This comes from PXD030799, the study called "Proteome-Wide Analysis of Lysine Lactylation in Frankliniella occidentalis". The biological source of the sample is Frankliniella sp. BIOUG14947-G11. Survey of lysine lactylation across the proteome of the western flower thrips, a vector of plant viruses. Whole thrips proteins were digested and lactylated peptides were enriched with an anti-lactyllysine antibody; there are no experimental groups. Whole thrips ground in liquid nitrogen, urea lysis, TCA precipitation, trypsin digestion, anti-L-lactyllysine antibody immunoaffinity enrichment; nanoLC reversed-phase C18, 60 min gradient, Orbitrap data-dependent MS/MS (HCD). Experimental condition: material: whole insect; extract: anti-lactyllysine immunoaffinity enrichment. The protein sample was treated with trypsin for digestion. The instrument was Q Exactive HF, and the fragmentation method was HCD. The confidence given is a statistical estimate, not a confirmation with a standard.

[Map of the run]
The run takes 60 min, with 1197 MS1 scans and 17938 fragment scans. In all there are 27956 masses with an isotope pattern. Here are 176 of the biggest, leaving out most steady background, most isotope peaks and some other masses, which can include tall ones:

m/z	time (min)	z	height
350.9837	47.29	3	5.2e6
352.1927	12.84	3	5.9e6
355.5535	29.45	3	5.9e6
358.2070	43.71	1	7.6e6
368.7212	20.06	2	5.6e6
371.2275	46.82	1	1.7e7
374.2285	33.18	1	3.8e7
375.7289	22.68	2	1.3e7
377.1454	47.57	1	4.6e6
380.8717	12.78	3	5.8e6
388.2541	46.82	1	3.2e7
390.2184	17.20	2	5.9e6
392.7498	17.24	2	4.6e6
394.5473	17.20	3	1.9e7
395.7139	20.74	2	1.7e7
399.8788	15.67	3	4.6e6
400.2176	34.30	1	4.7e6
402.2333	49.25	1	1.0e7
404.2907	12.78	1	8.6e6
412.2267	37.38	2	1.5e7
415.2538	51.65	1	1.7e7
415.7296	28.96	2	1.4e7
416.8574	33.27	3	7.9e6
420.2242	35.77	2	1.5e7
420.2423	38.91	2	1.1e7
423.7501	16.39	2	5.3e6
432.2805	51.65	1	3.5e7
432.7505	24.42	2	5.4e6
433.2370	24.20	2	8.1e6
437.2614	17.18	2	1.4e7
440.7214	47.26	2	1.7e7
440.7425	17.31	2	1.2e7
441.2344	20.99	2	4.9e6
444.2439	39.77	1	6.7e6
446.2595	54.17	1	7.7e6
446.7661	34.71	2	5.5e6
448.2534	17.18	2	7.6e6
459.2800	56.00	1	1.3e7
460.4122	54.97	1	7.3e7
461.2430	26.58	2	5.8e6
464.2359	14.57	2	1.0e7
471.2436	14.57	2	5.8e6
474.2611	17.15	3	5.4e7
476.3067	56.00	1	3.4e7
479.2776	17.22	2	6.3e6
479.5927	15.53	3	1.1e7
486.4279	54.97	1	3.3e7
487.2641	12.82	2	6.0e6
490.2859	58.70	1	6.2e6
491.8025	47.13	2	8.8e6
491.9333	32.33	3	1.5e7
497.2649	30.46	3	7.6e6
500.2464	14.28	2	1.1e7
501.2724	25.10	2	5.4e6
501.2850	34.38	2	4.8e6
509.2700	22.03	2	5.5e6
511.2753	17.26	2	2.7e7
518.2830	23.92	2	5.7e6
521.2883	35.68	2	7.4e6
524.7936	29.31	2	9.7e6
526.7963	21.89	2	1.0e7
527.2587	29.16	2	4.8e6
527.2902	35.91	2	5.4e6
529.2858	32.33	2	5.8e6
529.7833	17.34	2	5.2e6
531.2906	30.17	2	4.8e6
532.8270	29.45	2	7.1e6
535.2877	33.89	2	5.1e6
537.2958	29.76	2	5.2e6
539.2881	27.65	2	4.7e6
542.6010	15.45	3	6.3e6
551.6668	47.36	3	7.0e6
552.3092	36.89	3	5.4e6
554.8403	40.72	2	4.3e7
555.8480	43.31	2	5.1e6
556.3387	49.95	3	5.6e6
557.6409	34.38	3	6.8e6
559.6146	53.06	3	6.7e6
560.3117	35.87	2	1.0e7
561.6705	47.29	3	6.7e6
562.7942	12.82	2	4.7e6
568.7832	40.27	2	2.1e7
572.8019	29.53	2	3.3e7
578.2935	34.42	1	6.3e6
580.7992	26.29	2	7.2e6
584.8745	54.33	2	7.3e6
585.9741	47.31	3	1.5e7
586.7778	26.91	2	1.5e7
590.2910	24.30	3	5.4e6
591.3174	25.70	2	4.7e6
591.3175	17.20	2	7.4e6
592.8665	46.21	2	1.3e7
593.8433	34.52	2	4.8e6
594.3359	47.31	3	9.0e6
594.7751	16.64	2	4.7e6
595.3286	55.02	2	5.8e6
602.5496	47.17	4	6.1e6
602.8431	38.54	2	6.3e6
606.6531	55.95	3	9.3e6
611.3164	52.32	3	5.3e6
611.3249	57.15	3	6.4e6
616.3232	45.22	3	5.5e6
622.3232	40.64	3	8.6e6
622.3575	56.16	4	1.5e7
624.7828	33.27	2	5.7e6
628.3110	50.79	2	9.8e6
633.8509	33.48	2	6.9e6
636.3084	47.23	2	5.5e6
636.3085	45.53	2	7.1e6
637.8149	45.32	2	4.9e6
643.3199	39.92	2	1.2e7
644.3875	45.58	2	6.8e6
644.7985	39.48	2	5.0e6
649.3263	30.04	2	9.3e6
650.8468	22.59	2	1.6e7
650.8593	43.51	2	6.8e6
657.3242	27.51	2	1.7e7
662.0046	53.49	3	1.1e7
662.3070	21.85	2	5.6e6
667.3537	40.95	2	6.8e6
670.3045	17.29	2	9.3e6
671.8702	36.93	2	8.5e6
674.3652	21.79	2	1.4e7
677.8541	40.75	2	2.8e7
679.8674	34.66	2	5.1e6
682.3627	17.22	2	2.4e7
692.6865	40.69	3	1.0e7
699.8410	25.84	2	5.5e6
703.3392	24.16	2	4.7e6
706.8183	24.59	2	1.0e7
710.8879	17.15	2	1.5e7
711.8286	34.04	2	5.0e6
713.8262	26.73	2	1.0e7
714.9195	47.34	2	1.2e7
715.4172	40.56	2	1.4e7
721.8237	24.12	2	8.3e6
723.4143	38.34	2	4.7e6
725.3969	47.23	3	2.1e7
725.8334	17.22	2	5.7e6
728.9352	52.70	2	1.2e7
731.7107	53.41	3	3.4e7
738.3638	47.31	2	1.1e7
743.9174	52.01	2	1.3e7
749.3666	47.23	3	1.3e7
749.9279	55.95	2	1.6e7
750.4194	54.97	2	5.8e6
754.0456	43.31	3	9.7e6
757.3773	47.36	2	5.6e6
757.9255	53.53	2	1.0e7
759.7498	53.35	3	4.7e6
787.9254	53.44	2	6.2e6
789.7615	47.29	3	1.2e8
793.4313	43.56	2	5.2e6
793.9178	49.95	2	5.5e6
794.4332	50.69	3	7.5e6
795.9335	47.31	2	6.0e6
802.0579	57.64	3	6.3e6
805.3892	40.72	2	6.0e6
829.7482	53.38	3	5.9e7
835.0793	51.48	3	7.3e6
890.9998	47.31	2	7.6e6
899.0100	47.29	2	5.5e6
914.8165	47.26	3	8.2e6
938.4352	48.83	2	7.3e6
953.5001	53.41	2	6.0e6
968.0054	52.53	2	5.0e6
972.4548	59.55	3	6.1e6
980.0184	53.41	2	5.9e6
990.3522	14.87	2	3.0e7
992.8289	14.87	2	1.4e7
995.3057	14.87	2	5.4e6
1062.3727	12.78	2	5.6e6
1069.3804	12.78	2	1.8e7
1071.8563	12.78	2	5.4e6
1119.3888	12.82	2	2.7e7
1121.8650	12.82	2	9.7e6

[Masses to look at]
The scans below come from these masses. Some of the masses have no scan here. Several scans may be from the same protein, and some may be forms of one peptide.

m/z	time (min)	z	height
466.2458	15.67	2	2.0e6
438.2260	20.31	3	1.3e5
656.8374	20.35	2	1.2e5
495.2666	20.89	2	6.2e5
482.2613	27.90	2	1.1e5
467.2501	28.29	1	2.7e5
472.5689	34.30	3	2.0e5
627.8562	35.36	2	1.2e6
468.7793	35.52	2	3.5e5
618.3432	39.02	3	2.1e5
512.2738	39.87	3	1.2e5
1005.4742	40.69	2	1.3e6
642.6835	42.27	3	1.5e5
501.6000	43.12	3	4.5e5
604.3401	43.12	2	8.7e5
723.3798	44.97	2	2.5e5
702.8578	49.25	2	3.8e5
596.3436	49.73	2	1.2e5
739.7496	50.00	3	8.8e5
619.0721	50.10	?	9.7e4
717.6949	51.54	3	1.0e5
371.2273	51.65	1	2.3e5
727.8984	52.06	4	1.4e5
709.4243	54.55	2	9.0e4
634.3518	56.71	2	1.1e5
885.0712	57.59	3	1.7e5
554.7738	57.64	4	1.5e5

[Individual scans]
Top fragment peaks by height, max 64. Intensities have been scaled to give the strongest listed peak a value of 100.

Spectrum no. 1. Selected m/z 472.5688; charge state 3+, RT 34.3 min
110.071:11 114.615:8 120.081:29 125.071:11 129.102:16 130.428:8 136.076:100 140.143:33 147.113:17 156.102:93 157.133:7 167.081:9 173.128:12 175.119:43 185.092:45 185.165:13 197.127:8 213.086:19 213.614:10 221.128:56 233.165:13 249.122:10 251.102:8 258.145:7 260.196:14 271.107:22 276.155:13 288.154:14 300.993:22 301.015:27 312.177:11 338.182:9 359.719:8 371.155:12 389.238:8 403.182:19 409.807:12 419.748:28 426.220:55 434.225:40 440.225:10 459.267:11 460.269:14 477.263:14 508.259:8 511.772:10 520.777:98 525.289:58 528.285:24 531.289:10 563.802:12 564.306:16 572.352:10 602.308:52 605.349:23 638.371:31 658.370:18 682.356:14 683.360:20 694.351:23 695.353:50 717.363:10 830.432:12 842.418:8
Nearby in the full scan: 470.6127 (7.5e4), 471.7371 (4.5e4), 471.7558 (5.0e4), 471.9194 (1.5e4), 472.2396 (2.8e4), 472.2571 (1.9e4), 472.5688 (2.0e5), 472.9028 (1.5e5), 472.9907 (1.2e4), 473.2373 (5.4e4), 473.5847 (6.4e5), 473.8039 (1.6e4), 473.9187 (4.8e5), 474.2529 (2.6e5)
Fragment annotation:
110.071 → immonium H
136.076 → immonium Y
175.119 → y1
185.092 → a2
213.086 → b2
213.614 → y3 2+
251.102 → internal YS
312.177 → y2
403.182 → internal SDK(lac)
419.748 → y6 2+
426.220 → y3
434.225 → y10 3+
477.263 → y7 2+
508.259 → y4-NH3
511.772 → y8-H2O 2+
520.777 → y8 2+
525.289 → y4
602.308 → y9 2+
638.371 → y5
Assignment: DPYSDK(lac)LVNHR, probable, 90%

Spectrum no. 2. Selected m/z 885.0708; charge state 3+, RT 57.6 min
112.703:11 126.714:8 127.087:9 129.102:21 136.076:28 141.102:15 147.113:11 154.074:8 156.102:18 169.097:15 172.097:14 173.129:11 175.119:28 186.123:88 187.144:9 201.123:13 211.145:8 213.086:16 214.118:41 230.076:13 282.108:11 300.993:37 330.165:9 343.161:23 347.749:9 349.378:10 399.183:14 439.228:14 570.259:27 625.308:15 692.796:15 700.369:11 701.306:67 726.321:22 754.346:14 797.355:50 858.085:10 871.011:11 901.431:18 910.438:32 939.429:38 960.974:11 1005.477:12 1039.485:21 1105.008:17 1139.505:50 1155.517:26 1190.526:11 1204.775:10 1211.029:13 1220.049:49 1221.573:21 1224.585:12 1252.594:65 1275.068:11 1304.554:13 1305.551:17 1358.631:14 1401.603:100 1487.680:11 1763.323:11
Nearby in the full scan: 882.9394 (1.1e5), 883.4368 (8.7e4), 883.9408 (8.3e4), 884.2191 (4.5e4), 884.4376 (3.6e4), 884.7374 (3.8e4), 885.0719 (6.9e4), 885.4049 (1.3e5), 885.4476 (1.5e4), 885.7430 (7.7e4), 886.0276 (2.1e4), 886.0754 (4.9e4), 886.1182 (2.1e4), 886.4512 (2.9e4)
Fragment annotation:
136.076 → immonium Y
175.119 → y1
211.145 → internal LP
213.086 → internal PD
230.076 → internal ND
343.161 → internal IND
399.183 → b6 2+
439.228 → y3
570.259 → b9 2+
625.308 → y4
692.796 → y11-NH3 2+
701.306 → y11 2+
726.321 → b5
754.346 → y5
797.355 → b6
910.438 → b7
939.429 → y7
1139.505 → b9
1252.594 → b10
1304.554 → y10
1305.551 → y10 iso1
1401.603 → y11
Assignment: HWDSK(lac)AINDLPDSYGQEWTYR, probable, 90%

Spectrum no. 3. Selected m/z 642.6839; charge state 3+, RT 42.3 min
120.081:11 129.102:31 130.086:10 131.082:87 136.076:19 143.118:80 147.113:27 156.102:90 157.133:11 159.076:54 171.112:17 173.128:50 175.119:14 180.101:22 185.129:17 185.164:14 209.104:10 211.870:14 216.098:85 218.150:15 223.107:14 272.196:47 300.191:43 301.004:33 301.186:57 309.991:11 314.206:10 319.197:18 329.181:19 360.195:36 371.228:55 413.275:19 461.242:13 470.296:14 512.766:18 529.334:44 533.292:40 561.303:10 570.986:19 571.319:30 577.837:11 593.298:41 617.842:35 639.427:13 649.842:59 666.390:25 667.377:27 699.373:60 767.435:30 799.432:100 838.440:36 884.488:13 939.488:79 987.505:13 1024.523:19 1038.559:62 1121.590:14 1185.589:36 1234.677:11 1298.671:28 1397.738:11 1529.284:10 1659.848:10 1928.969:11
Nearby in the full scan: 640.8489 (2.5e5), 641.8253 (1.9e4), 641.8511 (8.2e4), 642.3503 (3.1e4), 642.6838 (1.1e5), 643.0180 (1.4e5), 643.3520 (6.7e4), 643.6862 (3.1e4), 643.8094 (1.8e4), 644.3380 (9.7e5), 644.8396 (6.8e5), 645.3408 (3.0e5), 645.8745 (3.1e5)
Fragment annotation:
129.102 → y1-H2O
130.086 → y1-NH3
131.082 → a2
143.118 → internal GI-CO
147.113 → y1
159.076 → b2
171.112 → internal GI
216.098 → b3
218.150 → y2
272.196 → internal K(lac)V-CO
300.191 → internal K(lac)V
301.186 → y3-H2O
314.206 → internal IK(lac)
319.197 → y3
329.181 → b4
360.195 → internal VIM(ox)
371.228 → b7 2+
413.275 → internal IK(lac)V
461.242 → y9-H2O 2+
470.296 → internal GIK(lac)V
529.334 → y5
561.303 → y11-CH4SO 2+
570.986 → y15 3+
571.319 → y15 3+ iso1
593.298 → y11 2+
617.842 → y12-CH4SO 2+
649.842 → y12 2+
666.390 → y6
667.377 → y13-CH4SO 2+
699.373 → y13 2+
767.435 → y14-CH4SO 2+
799.432 → y14 2+
838.440 → y8
884.488 → y16 2+
939.488 → y9
1038.559 → y10
1121.590 → y11-CH4SO
1185.589 → y11
1234.677 → y12-CH4SO
1298.671 → y12
1397.738 → y13
Assignment: SAGIK(lac)VIM(ox)VTGDHPITAK, probable, 90%

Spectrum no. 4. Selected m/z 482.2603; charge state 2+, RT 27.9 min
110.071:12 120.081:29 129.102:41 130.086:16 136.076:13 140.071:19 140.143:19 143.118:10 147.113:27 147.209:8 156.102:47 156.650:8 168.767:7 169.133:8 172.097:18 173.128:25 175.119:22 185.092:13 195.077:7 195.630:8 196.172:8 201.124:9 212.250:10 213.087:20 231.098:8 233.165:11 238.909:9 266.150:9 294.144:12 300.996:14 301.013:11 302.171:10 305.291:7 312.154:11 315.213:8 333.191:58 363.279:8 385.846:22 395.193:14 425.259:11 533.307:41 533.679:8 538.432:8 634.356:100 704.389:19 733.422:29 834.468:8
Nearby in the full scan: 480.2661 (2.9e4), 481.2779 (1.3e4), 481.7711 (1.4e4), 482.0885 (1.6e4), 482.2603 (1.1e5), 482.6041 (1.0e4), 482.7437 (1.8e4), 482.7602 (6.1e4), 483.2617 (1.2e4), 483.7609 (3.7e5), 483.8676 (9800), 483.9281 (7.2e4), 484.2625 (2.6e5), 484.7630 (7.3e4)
Fragment annotation:
129.102 → y1-H2O
130.086 → y1-NH3
147.113 → y1
213.087 → b2-H2O
231.098 → b2
302.171 → a3
312.154 → b3-H2O
333.191 → y2
533.307 → y3
634.356 → y4
733.422 → y5
834.468 → y6
Assignment: ETVTK(lac)WK, probable, 90%

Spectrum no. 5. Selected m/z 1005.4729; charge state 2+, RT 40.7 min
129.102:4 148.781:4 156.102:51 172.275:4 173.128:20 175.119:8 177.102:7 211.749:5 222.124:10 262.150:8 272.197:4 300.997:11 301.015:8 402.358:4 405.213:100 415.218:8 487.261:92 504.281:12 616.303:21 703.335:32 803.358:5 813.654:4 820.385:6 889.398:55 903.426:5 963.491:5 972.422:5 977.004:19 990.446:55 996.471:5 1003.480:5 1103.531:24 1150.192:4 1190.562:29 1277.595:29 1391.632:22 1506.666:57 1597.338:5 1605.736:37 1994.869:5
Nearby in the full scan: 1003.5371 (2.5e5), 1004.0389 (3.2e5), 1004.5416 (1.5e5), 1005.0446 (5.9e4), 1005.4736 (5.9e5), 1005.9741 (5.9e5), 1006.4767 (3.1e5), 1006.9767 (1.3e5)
Fragment annotation:
175.119 → y1
177.102 → a2
262.150 → y2
405.213 → b3
415.218 → internal K(lac)VD
487.261 → y4
504.281 → b4
616.303 → y5
703.335 → y6
820.385 → b7
889.398 → y8
903.426 → y16 2+
990.446 → y9
996.471 → p-H2O 2+
1003.480 → b9-NH3
1103.531 → y10
1190.562 → y11
1277.595 → y12
1391.632 → y13
1506.666 → y14
1605.736 → y15
Assignment: GFK(lac)VDNSSLTGESEPQSR, probable, 90%

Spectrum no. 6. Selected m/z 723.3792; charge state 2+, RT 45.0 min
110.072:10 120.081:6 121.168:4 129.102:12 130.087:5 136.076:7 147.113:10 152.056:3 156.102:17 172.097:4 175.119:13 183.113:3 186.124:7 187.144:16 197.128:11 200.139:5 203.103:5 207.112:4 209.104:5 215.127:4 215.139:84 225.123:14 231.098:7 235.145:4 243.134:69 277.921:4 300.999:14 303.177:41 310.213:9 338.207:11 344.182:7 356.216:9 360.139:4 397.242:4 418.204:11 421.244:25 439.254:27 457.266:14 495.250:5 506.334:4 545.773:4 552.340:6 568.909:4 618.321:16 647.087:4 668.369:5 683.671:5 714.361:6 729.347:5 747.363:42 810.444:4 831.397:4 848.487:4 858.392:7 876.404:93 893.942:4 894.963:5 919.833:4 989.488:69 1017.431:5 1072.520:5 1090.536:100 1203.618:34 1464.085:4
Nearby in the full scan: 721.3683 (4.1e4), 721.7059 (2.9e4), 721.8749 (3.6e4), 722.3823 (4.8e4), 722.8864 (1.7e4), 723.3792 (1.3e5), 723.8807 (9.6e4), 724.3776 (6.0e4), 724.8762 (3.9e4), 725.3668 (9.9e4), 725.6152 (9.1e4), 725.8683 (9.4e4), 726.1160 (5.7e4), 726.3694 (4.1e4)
Fragment annotation:
175.119 → y1
215.139 → a2
225.123 → b2-H2O
243.134 → b2
303.177 → y2
338.207 → b3-H2O
344.182 → internal TLE
356.216 → b3
418.204 → y3
439.254 → b4-H2O
457.266 → b4
495.250 → y7 2+
545.773 → y8 2+
552.340 → b5-H2O
618.321 → y4
729.347 → y5-H2O
747.363 → y5
858.392 → y6-H2O
876.404 → y6
989.488 → y7
1072.520 → y8-H2O
1090.536 → y8
1203.618 → y9
Assignment: ELLTLEEK(lac)DQR, probable, 90%

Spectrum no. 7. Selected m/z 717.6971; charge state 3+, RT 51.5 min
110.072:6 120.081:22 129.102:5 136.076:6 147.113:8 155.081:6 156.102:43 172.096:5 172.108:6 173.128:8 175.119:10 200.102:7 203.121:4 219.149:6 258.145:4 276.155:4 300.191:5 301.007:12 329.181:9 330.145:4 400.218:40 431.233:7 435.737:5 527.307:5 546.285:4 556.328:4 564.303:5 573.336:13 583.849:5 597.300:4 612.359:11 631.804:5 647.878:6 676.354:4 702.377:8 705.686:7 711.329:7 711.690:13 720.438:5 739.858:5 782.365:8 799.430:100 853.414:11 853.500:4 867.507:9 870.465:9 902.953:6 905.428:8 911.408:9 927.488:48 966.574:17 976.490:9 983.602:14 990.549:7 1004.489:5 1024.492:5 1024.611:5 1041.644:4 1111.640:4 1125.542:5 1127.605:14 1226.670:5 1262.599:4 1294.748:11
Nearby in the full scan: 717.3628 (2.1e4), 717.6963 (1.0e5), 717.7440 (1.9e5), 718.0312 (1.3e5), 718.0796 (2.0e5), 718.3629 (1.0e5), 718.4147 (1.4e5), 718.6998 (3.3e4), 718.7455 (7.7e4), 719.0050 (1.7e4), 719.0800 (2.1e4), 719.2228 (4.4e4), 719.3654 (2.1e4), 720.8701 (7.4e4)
Fragment annotation: -
Assignment: unknown

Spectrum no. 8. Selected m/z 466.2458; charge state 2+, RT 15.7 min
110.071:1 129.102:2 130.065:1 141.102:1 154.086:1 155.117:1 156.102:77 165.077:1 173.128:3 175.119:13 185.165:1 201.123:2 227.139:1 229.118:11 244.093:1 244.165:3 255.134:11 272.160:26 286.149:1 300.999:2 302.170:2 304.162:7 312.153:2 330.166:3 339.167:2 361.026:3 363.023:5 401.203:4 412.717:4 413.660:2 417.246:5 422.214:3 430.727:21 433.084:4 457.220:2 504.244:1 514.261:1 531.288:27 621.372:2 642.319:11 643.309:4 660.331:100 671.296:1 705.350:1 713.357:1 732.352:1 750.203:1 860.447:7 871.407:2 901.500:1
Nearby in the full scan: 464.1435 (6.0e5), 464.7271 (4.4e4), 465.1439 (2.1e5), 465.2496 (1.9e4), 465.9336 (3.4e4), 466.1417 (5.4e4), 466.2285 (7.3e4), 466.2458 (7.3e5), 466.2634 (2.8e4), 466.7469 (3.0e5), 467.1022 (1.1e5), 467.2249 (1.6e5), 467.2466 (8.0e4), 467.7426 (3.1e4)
Fragment annotation:
175.119 → y1
244.093 → internal EN
244.165 → a2
255.134 → b2-NH3
272.160 → b2
286.149 → y2-H2O
302.170 → internal K(lac)E-CO
304.162 → y2
312.153 → internal K(lac)E-H2O
330.166 → internal K(lac)E
401.203 → b3
417.246 → y3
422.214 → y6-NH3 2+
430.727 → y6 2+
514.261 → y4-NH3
531.288 → y4
642.319 → y5-H2O
643.309 → y5-NH3
660.331 → y5
860.447 → y6
Assignment: AK(lac)ENLER, probable, 90%

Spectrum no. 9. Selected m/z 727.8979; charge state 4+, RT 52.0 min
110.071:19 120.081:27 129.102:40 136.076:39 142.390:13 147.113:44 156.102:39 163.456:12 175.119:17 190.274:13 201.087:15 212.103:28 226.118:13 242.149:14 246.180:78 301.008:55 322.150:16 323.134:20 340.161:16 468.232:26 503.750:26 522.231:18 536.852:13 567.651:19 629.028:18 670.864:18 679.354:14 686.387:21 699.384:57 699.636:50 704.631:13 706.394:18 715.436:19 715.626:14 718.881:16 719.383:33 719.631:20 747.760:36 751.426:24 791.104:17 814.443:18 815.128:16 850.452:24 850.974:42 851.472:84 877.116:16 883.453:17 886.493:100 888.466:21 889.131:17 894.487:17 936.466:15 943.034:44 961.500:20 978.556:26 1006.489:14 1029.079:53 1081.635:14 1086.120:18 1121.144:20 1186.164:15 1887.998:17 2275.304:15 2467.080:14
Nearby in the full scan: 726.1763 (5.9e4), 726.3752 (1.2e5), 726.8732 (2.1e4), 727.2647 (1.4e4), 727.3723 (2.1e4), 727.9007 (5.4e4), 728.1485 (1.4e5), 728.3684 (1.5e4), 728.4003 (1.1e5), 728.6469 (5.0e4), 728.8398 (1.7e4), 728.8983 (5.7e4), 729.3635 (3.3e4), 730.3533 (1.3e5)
Fragment annotation:
110.071 → immonium H
129.102 → y1-H2O
147.113 → y1
201.087 → internal AE
212.103 → b2
226.118 → internal PQ
242.149 → internal LQ
246.180 → y2
322.150 → b3-H2O
323.134 → b3-NH3
340.161 → b3
522.231 → b5-NH3
567.651 → y14 3+
629.028 → y16 3+
686.387 → y18 3+
699.384 → y25 4+
699.636 → y25 4+ iso1
715.436 → y6
747.760 → y20 3+
751.426 → y12 2+
850.974 → y14 2+
851.472 → y14 2+ iso1
886.493 → y15 2+
888.466 → b24 3+
943.034 → y16 2+
978.556 → y17 2+
1006.489 → b10-H2O
1029.079 → y18 2+
1121.144 → y20 2+
Assignment: NPQQAEALTAIAAQHK(lac)NVHVLQIDVK, likely, 80%

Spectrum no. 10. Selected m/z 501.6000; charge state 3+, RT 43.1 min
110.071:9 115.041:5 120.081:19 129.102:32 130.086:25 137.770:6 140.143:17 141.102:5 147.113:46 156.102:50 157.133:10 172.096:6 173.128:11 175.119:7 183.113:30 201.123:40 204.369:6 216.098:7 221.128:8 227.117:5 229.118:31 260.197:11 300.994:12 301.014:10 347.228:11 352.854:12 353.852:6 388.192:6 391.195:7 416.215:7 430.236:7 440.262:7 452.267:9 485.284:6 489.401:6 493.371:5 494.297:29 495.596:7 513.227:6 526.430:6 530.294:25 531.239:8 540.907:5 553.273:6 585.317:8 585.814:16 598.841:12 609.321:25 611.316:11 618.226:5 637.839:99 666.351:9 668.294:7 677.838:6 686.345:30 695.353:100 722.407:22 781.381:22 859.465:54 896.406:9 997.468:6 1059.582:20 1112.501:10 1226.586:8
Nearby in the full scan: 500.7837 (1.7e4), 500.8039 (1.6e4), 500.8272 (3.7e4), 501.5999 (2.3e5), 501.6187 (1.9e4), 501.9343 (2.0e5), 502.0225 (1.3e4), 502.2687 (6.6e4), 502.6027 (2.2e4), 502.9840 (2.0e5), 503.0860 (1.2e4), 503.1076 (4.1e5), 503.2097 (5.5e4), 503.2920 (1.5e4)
Fragment annotation:
110.071 → immonium H
120.081 → immonium F
129.102 → y1-H2O
130.086 → y1-NH3
147.113 → y1
201.123 → a2
216.098 → internal SQ
229.118 → b2
260.197 → y2
347.228 → y3
391.195 → b6 2+
416.215 → internal SQK(lac)
430.236 → y7 2+
494.297 → y4
495.596 → p-H2O 3+
530.294 → y8 2+
531.239 → internal DSQK(lac)
553.273 → internal SQK(lac)H
585.317 → y9-H2O 2+
585.814 → y9-NH3 2+
609.321 → y5
637.839 → y10 2+
686.345 → y11-H2O 2+
695.353 → y11 2+
722.407 → y6
781.381 → b6
859.465 → y7
1059.582 → y8
Assignment: LDSQK(lac)HIDFSLK, probable, 90%

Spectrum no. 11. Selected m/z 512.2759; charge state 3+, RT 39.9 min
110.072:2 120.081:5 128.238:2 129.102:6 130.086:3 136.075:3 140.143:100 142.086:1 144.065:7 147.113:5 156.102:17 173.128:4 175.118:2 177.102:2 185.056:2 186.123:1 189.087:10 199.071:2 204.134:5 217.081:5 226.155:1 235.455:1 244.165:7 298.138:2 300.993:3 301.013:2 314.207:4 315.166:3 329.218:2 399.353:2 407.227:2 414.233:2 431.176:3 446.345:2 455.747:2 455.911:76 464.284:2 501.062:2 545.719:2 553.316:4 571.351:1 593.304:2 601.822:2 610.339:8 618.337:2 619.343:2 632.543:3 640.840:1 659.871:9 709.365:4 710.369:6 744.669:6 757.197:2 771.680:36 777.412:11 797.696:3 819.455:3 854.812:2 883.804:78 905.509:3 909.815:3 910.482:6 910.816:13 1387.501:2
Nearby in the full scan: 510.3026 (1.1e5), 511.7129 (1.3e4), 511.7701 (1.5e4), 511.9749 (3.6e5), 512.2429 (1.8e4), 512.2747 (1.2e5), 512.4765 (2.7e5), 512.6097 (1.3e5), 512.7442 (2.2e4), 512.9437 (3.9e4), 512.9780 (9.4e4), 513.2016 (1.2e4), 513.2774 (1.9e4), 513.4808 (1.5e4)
Fragment annotation:
120.081 → immonium F
129.102 → y1-H2O
130.086 → y1-NH3
147.113 → y1
186.123 → y2-H2O
189.087 → a2
199.071 → b2-H2O
204.134 → y2
217.081 → b2
298.138 → b3-H2O
407.227 → y10 3+
464.284 → y4
553.316 → y9 2+
601.822 → y10-NH3 2+
610.339 → y10 2+
659.871 → y11 2+
777.412 → y7
905.509 → y8
Assignment: DTVNK(lac)KPTDFLGK, unlikely, 35%

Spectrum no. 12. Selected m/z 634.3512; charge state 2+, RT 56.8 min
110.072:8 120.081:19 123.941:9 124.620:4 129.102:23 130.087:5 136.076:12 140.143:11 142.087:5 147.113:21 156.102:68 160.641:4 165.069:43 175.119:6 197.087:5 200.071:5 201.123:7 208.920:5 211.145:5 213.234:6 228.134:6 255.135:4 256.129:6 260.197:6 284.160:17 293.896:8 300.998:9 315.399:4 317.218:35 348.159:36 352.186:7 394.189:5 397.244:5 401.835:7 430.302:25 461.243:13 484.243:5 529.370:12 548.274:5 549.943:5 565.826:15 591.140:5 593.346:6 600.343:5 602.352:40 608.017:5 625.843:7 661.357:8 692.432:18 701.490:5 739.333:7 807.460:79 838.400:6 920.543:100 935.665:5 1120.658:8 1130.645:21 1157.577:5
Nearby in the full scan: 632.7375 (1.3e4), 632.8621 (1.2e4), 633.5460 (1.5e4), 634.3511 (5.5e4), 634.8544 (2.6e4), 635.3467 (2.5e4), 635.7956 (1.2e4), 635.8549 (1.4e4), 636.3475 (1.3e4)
Fragment annotation:
129.102 → y1-H2O
130.087 → y1-NH3
136.076 → immonium Y
147.113 → y1
260.197 → y2
284.160 → b2-CH4SO
317.218 → y3
348.159 → b2
397.244 → b3-CH4SO
430.302 → y4
461.243 → b3
529.370 → y5
602.352 → p-CH4SO 2+
625.843 → p-NH3 2+
692.432 → y6
739.333 → b5
807.460 → y7
838.400 → b6
920.543 → y8
1120.658 → y9
Assignment: M(ox)K(lac)LDYVLGLK, probable, 90%

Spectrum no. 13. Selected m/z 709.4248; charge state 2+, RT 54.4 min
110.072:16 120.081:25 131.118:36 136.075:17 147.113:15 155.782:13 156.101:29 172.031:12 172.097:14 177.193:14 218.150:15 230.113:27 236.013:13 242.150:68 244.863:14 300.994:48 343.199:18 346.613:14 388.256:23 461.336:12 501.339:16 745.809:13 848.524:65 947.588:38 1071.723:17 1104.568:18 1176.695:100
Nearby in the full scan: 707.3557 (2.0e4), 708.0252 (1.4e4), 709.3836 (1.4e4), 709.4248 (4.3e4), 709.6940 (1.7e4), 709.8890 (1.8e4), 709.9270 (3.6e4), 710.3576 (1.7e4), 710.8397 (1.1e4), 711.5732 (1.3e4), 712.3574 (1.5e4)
Fragment annotation:
120.081 → immonium F
147.113 → y1
218.150 → y2
230.113 → internal QT
242.150 → b2
343.199 → b3
388.256 → y4
501.339 → y5
848.524 → y7
947.588 → y8
1176.695 → y10
Assignment: LQTQVFK(lac)LGLAK, probable, 90%

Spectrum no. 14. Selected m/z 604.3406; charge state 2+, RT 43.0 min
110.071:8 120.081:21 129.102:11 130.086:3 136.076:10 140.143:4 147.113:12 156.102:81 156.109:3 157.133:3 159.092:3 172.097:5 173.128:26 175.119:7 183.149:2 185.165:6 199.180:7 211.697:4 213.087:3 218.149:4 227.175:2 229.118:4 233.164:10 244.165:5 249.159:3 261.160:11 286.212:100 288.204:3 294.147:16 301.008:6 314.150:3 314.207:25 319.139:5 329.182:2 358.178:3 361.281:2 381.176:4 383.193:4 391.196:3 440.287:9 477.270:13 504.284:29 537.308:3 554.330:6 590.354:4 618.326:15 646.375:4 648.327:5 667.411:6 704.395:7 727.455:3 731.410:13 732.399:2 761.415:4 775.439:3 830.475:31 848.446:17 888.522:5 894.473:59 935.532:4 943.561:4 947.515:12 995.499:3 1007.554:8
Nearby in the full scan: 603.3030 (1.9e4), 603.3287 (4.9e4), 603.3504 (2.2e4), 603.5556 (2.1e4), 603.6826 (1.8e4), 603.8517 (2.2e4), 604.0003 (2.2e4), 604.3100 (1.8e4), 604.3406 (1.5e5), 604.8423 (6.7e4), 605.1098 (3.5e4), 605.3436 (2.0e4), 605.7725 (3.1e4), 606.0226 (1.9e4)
Fragment annotation:
129.102 → y1-H2O
130.086 → y1-NH3
136.076 → immonium Y
147.113 → y1
173.128 → a1
286.212 → a2
294.147 → y2
314.207 → b2
358.178 → internal PIM(ox)
391.196 → internal YLN
440.287 → y4-CH4SO
477.270 → b3
504.284 → y4
554.330 → y5-CH4SO
590.354 → b4
618.326 → y5
667.411 → y6-CH4SO
704.395 → b5
731.410 → y6
830.475 → y7-CH4SO
894.473 → y7
943.561 → y8-CH4SO
1007.554 → y8
Assignment: K(lac)IYLNPIM(ox)K, probable, 90%

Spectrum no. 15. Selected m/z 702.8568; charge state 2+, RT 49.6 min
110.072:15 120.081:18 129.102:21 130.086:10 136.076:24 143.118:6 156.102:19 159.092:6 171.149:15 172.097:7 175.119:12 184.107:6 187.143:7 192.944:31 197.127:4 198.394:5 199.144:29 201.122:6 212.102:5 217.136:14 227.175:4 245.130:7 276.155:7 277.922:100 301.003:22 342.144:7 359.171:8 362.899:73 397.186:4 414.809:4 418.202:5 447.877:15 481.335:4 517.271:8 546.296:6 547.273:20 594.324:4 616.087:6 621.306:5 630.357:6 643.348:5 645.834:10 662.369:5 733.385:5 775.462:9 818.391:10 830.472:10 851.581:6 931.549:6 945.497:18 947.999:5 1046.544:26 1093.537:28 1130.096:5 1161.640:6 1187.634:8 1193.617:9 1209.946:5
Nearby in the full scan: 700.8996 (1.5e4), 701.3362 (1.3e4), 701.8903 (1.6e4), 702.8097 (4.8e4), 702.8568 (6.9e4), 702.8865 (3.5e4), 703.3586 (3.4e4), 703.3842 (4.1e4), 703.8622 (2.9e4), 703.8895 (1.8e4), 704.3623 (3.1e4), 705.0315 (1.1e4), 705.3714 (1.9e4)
Fragment annotation:
120.081 → immonium F
175.119 → y1
184.107 → a2
212.102 → b2
342.144 → b3-NH3
359.171 → b3
418.202 → y3
517.271 → y4
630.357 → y5
645.834 → y10 2+
830.472 → y6
945.497 → y7
1046.544 → y8
1193.617 → y9
Assignment: NPFTDK(lac)LVNER, probable, 90%

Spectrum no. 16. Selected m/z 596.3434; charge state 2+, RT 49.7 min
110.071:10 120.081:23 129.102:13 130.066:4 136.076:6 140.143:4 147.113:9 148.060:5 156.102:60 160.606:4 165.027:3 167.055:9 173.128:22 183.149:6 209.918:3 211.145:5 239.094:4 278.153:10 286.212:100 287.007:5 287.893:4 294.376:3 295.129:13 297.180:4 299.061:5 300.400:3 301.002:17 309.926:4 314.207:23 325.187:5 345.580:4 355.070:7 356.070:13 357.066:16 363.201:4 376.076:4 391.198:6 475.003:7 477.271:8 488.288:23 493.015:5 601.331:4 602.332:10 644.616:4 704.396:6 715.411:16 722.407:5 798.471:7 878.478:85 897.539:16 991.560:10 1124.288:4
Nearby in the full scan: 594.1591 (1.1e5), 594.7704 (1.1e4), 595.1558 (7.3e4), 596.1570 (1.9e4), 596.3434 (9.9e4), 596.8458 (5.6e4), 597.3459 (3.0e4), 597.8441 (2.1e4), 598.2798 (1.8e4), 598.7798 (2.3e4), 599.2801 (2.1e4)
Relative to scan 14, the neutral mass is about 15.99 Da lighter. Shared peaks include scan 14's b2, b3, b5 and y1. Shifted by that mass: that scan's y2 to 278.153, y4 to 488.288, y5 to 602.332, y6 to 715.411, y7 to 878.478.
Fragment annotation:
129.102 → y1-H2O
136.076 → immonium Y
147.113 → y1
173.128 → a1
183.149 → internal PI-CO
211.145 → internal PI
278.153 → y2
286.212 → a2
297.180 → b2-NH3
314.207 → b2
325.187 → internal LNP
391.198 → internal YLN
477.271 → b3
488.288 → y4
602.332 → y5
704.396 → b5
715.411 → y6
878.478 → y7
991.560 → y8
Assignment: K(lac)IYLNPIMK, probable, 90%

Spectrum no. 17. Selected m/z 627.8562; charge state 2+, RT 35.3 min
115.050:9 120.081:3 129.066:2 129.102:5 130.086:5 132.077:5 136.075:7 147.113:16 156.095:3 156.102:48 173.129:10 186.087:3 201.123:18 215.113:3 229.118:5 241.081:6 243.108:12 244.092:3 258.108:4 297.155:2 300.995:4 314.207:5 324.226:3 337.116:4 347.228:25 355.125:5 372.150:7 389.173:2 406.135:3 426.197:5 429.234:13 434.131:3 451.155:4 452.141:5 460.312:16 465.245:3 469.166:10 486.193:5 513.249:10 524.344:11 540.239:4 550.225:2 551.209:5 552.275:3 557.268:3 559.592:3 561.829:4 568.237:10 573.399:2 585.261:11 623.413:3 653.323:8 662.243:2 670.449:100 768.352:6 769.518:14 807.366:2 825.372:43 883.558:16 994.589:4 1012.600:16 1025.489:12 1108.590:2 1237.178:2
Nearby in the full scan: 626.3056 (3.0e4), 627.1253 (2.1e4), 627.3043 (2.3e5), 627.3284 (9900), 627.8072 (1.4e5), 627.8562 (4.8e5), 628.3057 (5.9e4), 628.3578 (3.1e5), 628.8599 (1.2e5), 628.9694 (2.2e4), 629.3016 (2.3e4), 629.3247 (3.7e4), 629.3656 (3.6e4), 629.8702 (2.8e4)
Fragment annotation:
115.050 → b2
129.102 → y1-H2O
130.086 → y1-NH3
147.113 → y1
186.087 → internal GQ
215.113 → a3
243.108 → b3
244.092 → internal EN
258.108 → internal QE
314.207 → internal LK(lac)
324.226 → internal PIL
347.228 → y2
355.125 → b4-NH3
372.150 → b4
460.312 → y3
469.166 → b5-NH3
486.193 → b5
524.344 → internal PILK(lac)
557.268 → a6
561.829 → y9-H2O 2+
568.237 → b6-NH3
573.399 → y4
585.261 → b6
670.449 → y5
769.518 → y6
883.558 → y7
994.589 → y8-H2O
1012.600 → y8
1108.590 → b10
Assignment: GGQENVPILK(lac)K, probable, 90%

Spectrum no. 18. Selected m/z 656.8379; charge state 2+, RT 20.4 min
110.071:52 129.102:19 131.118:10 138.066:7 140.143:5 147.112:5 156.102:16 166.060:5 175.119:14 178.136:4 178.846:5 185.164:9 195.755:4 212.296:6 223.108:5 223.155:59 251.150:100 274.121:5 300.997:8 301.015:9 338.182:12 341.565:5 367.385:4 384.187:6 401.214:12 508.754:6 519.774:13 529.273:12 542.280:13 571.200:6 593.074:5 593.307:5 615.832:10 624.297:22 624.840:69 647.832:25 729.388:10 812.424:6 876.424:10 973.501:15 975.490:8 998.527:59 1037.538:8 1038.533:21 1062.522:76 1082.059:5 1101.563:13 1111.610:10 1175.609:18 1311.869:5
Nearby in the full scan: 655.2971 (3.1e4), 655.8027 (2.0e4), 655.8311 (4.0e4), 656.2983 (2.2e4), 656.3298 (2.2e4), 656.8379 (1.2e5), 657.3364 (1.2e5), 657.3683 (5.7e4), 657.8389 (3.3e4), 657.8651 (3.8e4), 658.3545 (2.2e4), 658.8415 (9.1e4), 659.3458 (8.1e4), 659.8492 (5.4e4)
Fragment annotation:
110.071 → immonium H
175.119 → y1
223.155 → a2
251.150 → b2
338.182 → b3
384.187 → y3-NH3
401.214 → y3
529.273 → y5
624.840 → p-CH4SO 2+
647.832 → p-H2O 2+
729.388 → y6
812.424 → y7-CH4SO
876.424 → y7
975.490 → y8
998.527 → y9-CH4SO
1062.522 → y9
1111.610 → y10-CH4SO
1175.609 → y10
Assignment: HLSVM(ox)K(lac)GAPER, probable, 90%

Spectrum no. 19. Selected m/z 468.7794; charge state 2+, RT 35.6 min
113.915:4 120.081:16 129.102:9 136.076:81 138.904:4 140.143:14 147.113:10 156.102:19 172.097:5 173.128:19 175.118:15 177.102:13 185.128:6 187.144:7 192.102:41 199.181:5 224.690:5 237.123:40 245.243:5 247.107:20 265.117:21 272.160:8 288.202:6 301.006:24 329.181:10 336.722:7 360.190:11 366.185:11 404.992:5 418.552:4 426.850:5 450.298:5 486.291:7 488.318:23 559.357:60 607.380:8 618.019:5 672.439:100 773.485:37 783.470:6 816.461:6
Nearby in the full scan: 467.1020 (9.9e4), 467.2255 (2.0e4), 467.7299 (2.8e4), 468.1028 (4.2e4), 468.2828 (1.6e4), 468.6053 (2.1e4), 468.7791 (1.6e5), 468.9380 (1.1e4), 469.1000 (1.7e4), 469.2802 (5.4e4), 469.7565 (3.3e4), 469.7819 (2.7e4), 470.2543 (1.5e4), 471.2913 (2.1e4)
Fragment annotation:
136.076 → immonium Y
175.118 → y1
185.128 → internal LA
237.123 → a2
247.107 → b2-H2O
265.117 → b2
272.160 → internal AK(lac)
288.202 → y2
336.722 → y5 2+
360.190 → b3-H2O
486.291 → internal TLAK(lac)
488.318 → y3
559.357 → y4
672.439 → y5
773.485 → y6
Assignment: YTLAK(lac)IR, probable, 90%

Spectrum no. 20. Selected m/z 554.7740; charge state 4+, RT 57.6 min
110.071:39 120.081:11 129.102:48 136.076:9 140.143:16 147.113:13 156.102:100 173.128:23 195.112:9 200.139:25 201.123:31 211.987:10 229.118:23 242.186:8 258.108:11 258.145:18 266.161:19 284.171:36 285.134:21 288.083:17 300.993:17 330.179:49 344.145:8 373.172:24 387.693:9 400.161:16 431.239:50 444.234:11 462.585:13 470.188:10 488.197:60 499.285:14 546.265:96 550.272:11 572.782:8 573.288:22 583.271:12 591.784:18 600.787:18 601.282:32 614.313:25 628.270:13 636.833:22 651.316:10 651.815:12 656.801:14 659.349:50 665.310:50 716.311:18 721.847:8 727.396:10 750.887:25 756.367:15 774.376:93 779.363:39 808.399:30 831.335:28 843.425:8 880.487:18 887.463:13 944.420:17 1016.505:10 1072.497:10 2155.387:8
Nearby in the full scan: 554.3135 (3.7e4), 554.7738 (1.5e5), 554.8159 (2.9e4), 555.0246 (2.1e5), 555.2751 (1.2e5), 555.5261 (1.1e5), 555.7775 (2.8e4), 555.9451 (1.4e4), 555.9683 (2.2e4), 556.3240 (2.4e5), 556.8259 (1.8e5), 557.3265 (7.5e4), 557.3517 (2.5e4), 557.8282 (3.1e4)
Fragment annotation: -
Assignment: unassigned

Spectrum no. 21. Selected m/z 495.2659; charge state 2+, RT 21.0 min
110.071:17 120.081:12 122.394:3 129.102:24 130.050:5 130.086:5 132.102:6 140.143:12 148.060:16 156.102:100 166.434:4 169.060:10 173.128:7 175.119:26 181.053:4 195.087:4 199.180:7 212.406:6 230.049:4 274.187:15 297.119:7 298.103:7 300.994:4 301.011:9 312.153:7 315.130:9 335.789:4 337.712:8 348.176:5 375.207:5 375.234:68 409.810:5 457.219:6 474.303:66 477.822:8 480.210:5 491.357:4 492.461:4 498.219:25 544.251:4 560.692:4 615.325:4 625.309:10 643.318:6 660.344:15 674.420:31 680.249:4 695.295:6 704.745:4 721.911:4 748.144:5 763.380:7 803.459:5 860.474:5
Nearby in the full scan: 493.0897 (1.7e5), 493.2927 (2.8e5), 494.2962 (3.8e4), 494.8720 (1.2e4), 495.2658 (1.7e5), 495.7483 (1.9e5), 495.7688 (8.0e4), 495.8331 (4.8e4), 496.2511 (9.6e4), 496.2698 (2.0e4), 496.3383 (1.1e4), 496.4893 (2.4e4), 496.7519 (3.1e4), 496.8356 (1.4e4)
Fragment annotation:
169.060 → b2-H2O
175.119 → y1
274.187 → y2
298.103 → b3-H2O
337.712 → y5 2+
375.234 → y3
474.303 → y4
498.219 → b4-H2O
674.420 → y5
803.459 → y6
860.474 → y7
Assignment: EGEK(lac)VTVR, probable, 90%

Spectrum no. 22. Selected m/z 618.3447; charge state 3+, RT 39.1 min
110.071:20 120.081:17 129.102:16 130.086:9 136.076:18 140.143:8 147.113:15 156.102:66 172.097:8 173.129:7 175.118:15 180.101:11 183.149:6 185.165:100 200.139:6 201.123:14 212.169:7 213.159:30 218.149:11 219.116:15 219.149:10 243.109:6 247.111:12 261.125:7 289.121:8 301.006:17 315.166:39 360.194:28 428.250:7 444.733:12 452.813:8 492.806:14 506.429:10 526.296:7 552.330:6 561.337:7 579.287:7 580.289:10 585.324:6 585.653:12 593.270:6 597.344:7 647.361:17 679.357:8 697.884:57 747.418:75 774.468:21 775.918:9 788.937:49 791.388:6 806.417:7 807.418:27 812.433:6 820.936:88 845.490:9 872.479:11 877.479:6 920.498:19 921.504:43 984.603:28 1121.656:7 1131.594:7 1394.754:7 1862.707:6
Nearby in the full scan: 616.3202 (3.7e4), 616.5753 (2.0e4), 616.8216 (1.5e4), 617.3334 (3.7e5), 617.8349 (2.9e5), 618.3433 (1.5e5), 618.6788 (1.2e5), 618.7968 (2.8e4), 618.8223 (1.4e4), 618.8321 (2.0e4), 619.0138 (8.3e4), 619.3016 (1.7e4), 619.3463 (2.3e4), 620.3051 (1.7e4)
Fragment annotation:
110.071 → immonium H
129.102 → y1-H2O
130.086 → y1-NH3
147.113 → y1
185.165 → a2
200.139 → y2-H2O
201.123 → y2-NH3
213.159 → b2
218.149 → y2
219.116 → internal M(ox)V-CO
247.111 → internal M(ox)V
261.125 → internal IM(ox)
360.194 → b3
492.806 → y9 2+
552.330 → y10-H2O 2+
561.337 → y10 2+
585.324 → y16 3+
585.653 → y16 3+ iso1
647.361 → y12 2+
697.884 → y13 2+
747.418 → y14 2+
774.468 → y7
788.937 → y15-CH4SO 2+
820.936 → y15 2+
877.479 → y16 2+
984.603 → y9
1121.656 → y10
1394.754 → y13
Assignment: VIM(ox)VTGDHPITAK(lac)AIAK, likely, 65%

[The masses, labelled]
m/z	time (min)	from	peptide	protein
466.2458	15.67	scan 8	AK(lac)ENLER	Sodium/potassium-transporting ATPase subunit alpha (A0A9C6TUB3)
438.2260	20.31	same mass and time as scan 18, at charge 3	HLSVM(ox)K(lac)GAPER	Sodium/potassium-transporting ATPase subunit alpha (A0A9C6TUB3)
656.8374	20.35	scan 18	HLSVM(ox)K(lac)GAPER	Sodium/potassium-transporting ATPase subunit alpha (A0A9C6TUB3)
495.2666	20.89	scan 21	EGEK(lac)VTVR	Sodium/potassium-transporting ATPase subunit alpha (A0A9C6TUB3)
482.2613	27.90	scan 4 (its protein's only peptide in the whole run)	ETVTK(lac)WK	NADH dehydrogenase [ubiquinone] 1 alpha subcomplex subunit 6 (A0A6J1S958) (rests on one peptide)
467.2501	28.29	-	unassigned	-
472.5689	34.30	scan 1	DPYSDK(lac)LVNHR	Sodium/potassium-transporting ATPase subunit alpha (A0A9C6TUB3)
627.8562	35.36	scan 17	GGQENVPILK(lac)K	Sodium/potassium-transporting ATPase subunit alpha (A0A9C6TUB3)
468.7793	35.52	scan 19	YTLAK(lac)IR	Small ribosomal subunit protein uS4 (A0A6J1SLM3)
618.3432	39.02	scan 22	VIM(ox)VTGDHPITAK(lac)AIAK (uncertain)	Sodium/potassium-transporting ATPase subunit alpha (A0A9C6TUB3), if the peptide is right
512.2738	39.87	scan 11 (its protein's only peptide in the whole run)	DTVNK(lac)KPTDFLGK (only a guess)	NADH dehydrogenase [ubiquinone] 1 alpha subcomplex subunit 6 (A0A6J1S958), if the peptide is right (rests on one peptide)
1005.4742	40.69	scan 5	GFK(lac)VDNSSLTGESEPQSR	Sodium/potassium-transporting ATPase subunit alpha (A0A9C6TUB3)
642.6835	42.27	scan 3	SAGIK(lac)VIM(ox)VTGDHPITAK	Sodium/potassium-transporting ATPase subunit alpha (A0A9C6TUB3)
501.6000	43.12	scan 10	LDSQK(lac)HIDFSLK	Small ribosomal subunit protein uS4 (A0A6J1SLM3)
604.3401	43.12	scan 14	K(lac)IYLNPIM(ox)K	CYTB
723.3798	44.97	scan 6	ELLTLEEK(lac)DQR	Small ribosomal subunit protein uS4 (A0A6J1SLM3)
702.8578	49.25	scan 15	NPFTDK(lac)LVNER	a variant or close relative of Sodium/potassium-transporting ATPase subunit alpha (A0A9C6TUB3)
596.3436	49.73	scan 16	K(lac)IYLNPIMK	CYTB
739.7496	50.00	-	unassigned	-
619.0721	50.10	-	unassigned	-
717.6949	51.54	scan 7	unassigned	-
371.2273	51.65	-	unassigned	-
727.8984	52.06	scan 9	NPQQAEALTAIAAQHK(lac)NVHVLQIDVK (uncertain)	C-factor isoform X1 (A0A6J1RT50), if the peptide is right
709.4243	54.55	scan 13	LQTQVFK(lac)LGLAK	Small ribosomal subunit protein uS4 (A0A6J1SLM3)
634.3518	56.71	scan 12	M(ox)K(lac)LDYVLGLK	Small ribosomal subunit protein uS4 (A0A6J1SLM3)
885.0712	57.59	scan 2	HWDSK(lac)AINDLPDSYGQEWTYR	Sodium/potassium-transporting ATPase subunit alpha (A0A9C6TUB3)
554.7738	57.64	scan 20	unassigned	-

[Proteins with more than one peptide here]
- Scans 1, 2, 3, 5, 8, 15, 17, 18 and 21: 9 peptides of Sodium/potassium-transporting ATPase subunit alpha (LOC113207579, A0A9C6TUB3, Frankliniella occidentalis) or of its close relatives. Scan 22 may belong here too.
- Scans 6, 10, 12, 13 and 19: 5 peptides of Small ribosomal subunit protein uS4 (LOC113209073, A0A6J1SLM3, Frankliniella occidentalis). These scans cover residues 49-55, 60-70, 93-102, 111-122 and 152-163 of its 195 residues.